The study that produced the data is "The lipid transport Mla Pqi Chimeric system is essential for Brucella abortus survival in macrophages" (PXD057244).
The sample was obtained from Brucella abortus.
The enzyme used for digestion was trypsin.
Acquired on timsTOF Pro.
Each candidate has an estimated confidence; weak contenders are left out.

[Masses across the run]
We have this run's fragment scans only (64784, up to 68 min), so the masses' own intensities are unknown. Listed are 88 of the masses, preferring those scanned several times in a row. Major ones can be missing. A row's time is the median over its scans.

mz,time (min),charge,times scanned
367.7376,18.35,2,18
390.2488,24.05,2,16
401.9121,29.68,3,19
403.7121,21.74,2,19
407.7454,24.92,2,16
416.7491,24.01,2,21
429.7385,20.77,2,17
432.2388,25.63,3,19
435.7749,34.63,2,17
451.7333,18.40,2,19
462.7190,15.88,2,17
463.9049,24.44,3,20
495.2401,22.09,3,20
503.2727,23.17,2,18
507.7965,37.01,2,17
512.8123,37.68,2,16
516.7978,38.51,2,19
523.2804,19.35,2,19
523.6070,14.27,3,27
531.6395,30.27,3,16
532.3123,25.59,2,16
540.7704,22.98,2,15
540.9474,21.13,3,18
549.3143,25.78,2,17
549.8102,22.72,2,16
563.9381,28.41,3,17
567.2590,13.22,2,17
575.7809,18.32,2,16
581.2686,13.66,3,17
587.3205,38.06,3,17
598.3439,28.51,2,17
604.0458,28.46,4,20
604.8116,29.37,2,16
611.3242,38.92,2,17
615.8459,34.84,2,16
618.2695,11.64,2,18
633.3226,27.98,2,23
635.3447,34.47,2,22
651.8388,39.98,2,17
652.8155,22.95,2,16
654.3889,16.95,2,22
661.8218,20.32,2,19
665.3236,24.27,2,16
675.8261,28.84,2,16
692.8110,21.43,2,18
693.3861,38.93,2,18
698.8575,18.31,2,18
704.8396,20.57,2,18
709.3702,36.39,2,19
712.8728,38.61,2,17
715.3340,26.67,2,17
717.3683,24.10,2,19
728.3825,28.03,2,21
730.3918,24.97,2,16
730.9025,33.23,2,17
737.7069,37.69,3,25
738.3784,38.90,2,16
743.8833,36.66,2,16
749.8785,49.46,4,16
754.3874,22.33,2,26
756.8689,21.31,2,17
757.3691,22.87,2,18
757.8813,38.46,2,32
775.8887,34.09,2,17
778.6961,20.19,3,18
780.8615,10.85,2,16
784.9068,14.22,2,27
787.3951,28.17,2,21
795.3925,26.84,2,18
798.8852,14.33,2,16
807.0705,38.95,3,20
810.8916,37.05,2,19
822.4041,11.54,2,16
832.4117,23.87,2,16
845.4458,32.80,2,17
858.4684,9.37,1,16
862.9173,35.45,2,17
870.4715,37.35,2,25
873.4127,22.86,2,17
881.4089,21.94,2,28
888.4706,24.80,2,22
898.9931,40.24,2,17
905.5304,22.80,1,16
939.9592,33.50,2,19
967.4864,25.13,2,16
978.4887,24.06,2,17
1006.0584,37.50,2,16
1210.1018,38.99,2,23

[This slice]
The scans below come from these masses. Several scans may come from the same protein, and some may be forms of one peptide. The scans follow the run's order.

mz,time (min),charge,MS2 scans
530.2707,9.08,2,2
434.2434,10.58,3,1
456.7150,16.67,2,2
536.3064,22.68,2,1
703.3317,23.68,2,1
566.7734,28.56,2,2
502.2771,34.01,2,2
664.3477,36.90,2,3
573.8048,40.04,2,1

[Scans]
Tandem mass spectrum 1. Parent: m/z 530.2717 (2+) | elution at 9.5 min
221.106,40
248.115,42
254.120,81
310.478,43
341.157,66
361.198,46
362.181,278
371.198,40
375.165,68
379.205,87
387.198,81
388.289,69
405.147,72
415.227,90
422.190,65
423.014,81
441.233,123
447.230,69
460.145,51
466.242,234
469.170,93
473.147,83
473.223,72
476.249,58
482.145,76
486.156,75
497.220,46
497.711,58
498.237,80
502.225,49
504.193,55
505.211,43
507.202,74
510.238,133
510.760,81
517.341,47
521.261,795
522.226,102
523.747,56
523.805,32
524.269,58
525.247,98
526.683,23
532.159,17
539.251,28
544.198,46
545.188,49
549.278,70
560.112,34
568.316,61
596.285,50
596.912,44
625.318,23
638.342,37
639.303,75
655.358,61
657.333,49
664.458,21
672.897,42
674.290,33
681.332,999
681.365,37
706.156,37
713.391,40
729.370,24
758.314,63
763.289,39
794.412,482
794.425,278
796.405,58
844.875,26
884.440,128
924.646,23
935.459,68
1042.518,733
Putative peptide: QHIYAAGGSR
Assignment confidence: high
Fragment matches:
b2-H2O	248.12
b3-H2O	361.20
b3-NH3	362.18
b3	379.21
y5	447.23
y9²⁺	466.24
precursor-H2O²⁺	521.26
b4-H2O	524.27
b4-NH3	525.25
b5-NH3	596.29
y7	681.33
y8	794.41

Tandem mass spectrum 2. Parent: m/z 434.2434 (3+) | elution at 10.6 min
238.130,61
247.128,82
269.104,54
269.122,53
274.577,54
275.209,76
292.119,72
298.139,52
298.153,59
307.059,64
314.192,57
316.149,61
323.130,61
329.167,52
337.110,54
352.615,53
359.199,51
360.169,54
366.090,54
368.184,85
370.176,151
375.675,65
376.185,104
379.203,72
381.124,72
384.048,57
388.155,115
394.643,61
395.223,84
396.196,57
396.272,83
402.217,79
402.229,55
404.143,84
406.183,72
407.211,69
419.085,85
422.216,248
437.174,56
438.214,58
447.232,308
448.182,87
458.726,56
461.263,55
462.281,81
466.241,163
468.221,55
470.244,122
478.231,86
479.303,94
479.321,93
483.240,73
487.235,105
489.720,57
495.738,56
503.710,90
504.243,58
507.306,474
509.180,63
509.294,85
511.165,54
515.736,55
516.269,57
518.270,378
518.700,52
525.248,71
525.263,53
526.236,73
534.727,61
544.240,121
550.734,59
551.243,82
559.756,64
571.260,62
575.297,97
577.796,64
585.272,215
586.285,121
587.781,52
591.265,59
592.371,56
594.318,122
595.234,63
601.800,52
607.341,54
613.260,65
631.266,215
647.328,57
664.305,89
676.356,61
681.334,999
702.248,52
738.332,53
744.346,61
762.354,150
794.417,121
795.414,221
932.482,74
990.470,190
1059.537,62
Against scan 1, the neutral mass is about 241.18 Da heavier. Shared peaks include scan 1's y5, y7, y8 and y9²⁺.
Putative peptide: LKQHIYAAGGSR
Assignment confidence: very high
Fragment matches:
y5	447.23
y9²⁺	466.24
b4	507.31
y6	518.27
y11²⁺	594.32
y7-NH3	664.31
y7	681.33
y8	794.42
y10	1059.54

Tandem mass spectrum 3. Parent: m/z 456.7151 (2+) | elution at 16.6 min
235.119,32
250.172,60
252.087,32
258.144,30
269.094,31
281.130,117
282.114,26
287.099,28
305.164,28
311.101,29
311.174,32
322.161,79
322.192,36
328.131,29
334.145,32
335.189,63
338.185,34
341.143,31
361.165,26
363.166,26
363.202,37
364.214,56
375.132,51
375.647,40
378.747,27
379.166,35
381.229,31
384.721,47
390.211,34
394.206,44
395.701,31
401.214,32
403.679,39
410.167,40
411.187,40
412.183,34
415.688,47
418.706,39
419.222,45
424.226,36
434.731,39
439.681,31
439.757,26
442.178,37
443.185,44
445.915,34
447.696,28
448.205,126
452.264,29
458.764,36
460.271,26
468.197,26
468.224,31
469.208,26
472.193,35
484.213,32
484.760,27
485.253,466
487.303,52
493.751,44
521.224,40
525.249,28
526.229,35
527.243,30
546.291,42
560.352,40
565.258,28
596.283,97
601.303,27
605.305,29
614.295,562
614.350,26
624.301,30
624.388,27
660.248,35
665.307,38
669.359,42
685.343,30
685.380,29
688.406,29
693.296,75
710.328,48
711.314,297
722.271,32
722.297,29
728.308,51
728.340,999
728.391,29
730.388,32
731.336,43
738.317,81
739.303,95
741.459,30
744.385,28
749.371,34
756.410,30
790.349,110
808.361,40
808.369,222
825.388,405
Putative peptide: SPNEFYR
Assignment confidence: very high
Fragment matches:
b3-NH3	282.11
y2	338.19
b4-H2O	410.17
precursor-NH3²⁺	448.21
y3-NH3	468.22
y3	485.25
y4-H2O	596.28
y4	614.30
y5-H2O	710.33
y5-NH3	711.31
y5	728.34
b6	738.32
y6-NH3	808.36
y6	825.39

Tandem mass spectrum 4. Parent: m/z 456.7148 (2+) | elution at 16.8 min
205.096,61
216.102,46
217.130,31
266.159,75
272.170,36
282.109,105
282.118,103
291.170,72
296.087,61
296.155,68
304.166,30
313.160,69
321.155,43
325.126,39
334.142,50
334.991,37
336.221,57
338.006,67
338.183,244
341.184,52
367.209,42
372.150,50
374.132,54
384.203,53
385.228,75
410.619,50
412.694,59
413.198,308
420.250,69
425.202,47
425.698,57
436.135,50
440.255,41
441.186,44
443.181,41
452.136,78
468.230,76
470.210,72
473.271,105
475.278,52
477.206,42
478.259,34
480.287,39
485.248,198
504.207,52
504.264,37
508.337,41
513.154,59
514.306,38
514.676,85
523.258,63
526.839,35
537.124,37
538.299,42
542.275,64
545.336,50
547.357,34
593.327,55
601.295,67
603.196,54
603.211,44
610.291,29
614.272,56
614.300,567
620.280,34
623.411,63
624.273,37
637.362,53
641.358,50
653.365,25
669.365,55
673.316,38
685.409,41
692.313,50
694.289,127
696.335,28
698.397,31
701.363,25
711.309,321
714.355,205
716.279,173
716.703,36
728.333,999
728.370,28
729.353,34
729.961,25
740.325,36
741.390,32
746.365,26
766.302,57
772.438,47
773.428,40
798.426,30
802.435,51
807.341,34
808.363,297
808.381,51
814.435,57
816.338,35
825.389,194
Same precursor as scan 3 and at about the same time. Shared peaks include scan 3's y2, y3, y4, y5 and y6.
Putative peptide: SPNEFYR
Assignment confidence: very high
Fragment matches:
b3-NH3	282.11
y2-NH3	321.16
y2	338.18
y6²⁺	413.20
y3-NH3	468.23
y3	485.25
y4	614.30
y5-NH3	711.31
y5	728.33
y6-NH3	808.36
y6	825.39

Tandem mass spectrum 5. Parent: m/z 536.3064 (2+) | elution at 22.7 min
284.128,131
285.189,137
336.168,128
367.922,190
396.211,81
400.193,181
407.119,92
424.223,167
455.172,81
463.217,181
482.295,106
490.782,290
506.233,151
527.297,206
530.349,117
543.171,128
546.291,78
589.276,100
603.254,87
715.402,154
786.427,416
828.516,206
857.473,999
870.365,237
Putative peptide: TIAAGIPETAK
Assignment confidence: high
Fragment matches:
precursor-H2O²⁺	527.30
y7	715.40
y8	786.43
y9	857.47

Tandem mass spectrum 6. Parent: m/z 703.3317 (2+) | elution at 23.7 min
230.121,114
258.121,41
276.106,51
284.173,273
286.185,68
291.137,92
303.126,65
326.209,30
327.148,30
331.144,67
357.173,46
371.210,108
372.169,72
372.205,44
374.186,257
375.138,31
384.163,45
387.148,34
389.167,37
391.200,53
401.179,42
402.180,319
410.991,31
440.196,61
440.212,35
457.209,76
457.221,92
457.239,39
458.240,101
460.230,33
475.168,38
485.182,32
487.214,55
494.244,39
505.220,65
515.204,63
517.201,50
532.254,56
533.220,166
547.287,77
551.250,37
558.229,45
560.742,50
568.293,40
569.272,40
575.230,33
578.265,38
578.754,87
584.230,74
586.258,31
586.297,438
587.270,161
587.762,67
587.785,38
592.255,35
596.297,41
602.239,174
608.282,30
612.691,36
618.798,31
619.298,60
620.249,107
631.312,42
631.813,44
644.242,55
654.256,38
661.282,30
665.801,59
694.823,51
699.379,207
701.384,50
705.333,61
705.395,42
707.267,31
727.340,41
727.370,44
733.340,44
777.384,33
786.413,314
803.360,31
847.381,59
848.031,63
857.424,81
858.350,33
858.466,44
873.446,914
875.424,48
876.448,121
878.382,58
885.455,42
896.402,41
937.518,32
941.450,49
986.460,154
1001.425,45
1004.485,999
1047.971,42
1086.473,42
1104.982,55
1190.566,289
Putative peptide: SGAWMSSLQSSHK
Assignment confidence: very high
Fragment matches:
y2	284.17
y3	371.21
a4	374.19
int(AWM)	389.17
b4	402.18
y4	458.24
b5-H2O	515.20
b5	533.22
y5-H2O	568.29
y5-NH3	569.27
y5	586.30
y10-NH3²⁺	587.27
a6	592.26
b6-H2O	602.24
b6	620.25
y11²⁺	631.31
y11²⁺ isotope	631.81
precursor-NH3²⁺	694.82
y6	699.38
y7	786.41
y8	873.45
y9	1004.49
y10	1190.57

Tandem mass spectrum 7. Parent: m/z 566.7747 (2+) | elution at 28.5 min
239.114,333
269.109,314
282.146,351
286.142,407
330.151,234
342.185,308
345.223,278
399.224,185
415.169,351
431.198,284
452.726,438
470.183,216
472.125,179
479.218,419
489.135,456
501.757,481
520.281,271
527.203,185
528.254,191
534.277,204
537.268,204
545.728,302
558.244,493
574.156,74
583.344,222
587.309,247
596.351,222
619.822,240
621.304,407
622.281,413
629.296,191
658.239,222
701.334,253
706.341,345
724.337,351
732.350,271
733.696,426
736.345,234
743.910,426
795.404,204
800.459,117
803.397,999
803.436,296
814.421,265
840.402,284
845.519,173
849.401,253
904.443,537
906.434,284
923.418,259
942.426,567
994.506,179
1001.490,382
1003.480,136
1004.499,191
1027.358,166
Putative peptide: MPTPDAMIEK
Assignment confidence: very high
Fragment matches:
b3	330.15
y8²⁺	452.73
y4	520.28
y6	706.34
y7	803.40
y8	904.44
y9	1001.49

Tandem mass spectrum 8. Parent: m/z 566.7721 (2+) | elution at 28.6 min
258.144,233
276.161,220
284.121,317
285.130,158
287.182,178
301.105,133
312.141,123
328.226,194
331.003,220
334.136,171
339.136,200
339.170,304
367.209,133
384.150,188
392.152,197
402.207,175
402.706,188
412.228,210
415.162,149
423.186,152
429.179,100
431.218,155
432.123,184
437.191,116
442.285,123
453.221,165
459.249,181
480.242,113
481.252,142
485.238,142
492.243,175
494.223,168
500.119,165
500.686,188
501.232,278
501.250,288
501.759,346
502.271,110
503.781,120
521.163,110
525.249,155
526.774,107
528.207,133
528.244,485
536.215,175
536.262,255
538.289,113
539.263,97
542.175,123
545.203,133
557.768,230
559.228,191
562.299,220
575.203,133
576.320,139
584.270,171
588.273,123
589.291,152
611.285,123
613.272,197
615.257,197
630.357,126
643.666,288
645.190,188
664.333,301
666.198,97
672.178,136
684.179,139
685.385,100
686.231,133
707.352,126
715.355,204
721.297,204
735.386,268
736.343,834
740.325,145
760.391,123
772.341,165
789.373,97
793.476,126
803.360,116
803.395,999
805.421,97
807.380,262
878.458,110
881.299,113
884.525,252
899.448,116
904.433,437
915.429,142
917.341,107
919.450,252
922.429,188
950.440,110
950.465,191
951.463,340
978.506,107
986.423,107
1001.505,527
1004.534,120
The same precursor as scan 7 and at about the same time. The peaks in common include that scan's y7, y8 and y9.
Putative peptide: MPTPDAMIEK
Assignment confidence: very high
Fragment matches:
y2-H2O	258.14
b3-H2O	312.14
y7²⁺	402.21
y9-H2O²⁺	492.24
y9²⁺	501.25
y4-H2O	502.27
precursor-H2O²⁺	557.77
b6	613.27
y7	803.40
y8	904.43
b9	986.42
y9	1001.51

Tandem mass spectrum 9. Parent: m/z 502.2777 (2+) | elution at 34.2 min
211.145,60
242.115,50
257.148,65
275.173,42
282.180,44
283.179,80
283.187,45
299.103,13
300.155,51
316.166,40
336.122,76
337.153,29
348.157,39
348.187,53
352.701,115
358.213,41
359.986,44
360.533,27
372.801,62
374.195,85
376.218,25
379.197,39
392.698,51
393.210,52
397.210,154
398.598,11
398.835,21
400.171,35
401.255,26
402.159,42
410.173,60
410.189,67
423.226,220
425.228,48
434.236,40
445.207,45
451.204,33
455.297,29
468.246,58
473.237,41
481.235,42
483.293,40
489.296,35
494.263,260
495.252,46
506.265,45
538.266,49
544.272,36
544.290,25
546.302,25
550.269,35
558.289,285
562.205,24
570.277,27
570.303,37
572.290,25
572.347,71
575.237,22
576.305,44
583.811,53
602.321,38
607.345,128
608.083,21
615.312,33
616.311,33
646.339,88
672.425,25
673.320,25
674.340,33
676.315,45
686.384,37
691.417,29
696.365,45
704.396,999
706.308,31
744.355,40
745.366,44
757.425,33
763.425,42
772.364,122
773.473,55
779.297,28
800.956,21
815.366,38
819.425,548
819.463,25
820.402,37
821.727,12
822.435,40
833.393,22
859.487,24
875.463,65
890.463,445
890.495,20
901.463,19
Putative peptide: IADPLAFEK
Assignment confidence: very high
Fragment matches:
int(PL)	211.15
int(PLA)	282.18
b3	300.16
int(AFE)	348.16
y6²⁺	352.70
b4-H2O	379.20
b4	397.21
y3	423.23
y4	494.26
int(PLAFE)	558.29
y5	607.35
y6-H2O	686.38
y6	704.40
y7	819.43
y8	890.46

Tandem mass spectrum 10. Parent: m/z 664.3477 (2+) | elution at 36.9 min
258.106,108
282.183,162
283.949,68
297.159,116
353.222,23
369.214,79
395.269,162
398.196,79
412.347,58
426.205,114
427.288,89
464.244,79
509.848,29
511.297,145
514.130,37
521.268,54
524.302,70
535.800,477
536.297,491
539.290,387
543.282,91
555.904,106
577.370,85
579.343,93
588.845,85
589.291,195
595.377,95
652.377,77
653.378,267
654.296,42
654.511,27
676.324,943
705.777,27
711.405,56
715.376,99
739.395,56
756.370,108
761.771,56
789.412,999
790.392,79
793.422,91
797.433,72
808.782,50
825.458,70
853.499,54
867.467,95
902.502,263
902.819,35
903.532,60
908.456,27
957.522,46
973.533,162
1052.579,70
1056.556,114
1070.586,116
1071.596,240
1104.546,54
Putative peptide: AGEPALLSLDDAR
Assignment confidence: very high
Fragment matches:
b3	258.11
int(PAL)	282.18
int(PALL)	395.27
b5	426.21
b6-H2O	521.27
y10²⁺	535.80
y10²⁺ isotope	536.30
b6	539.29
y5	589.29
b7	652.38
y6	676.32
a8	711.41
b8	739.40
y7	789.41
y8	902.50
y9	973.53
y10-H2O	1052.58
y10	1070.59

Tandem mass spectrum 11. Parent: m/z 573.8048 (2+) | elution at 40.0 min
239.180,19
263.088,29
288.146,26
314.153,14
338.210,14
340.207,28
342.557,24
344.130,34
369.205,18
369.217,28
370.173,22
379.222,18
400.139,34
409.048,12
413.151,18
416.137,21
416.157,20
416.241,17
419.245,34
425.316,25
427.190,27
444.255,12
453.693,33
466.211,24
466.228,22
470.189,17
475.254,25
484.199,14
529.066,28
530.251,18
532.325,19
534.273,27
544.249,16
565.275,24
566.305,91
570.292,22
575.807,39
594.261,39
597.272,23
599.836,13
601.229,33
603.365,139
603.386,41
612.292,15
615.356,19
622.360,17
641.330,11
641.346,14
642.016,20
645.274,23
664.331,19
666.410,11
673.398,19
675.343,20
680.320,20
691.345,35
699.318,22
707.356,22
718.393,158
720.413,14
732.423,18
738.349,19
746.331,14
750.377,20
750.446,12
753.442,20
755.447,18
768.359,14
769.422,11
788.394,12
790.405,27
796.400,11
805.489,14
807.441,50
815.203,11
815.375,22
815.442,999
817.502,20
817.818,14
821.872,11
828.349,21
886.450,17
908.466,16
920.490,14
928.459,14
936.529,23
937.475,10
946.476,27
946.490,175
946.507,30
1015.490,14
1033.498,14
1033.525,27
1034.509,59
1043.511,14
Putative peptide: LSMPDAIIMR
Assignment confidence: very high
Fragment matches:
b3-H2O	314.15
int(MPD)	344.13
y3	419.25
y4	532.33
b5	544.25
b6-H2O	597.27
y5	603.37
int(PDAIIM)	641.33
y6	718.39
y7	815.44
y8-H2O	928.46
y8	946.49
y9-H2O	1015.49
y9	1033.53

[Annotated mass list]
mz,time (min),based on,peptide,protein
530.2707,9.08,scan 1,QHIYAAGGSR,dcp
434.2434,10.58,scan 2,LKQHIYAAGGSR,dcp
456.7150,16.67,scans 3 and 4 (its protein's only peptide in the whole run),SPNEFYR,"Transcriptional regulator, IclR family (Q57FE8) (rests on one peptide)"
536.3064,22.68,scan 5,TIAAGIPETAK,BruAb1_1038
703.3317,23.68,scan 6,SGAWMSSLQSSHK,dcp
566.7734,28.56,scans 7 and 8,MPTPDAMIEK,dcp
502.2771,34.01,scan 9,IADPLAFEK,dcp
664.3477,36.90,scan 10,AGEPALLSLDDAR,dcp
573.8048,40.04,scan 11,LSMPDAIIMR,dcp

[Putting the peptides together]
- Scans 1, 2, 6, 7, 8, 9, 10 and 11: 7 peptides of Dcp, peptidyl-dipeptidase Dcp (dcp, Q578Z9). These scans cover residues 425-437, 457-469, 571-579, 585-594, 645-656 and 669-678 of its 682 residues.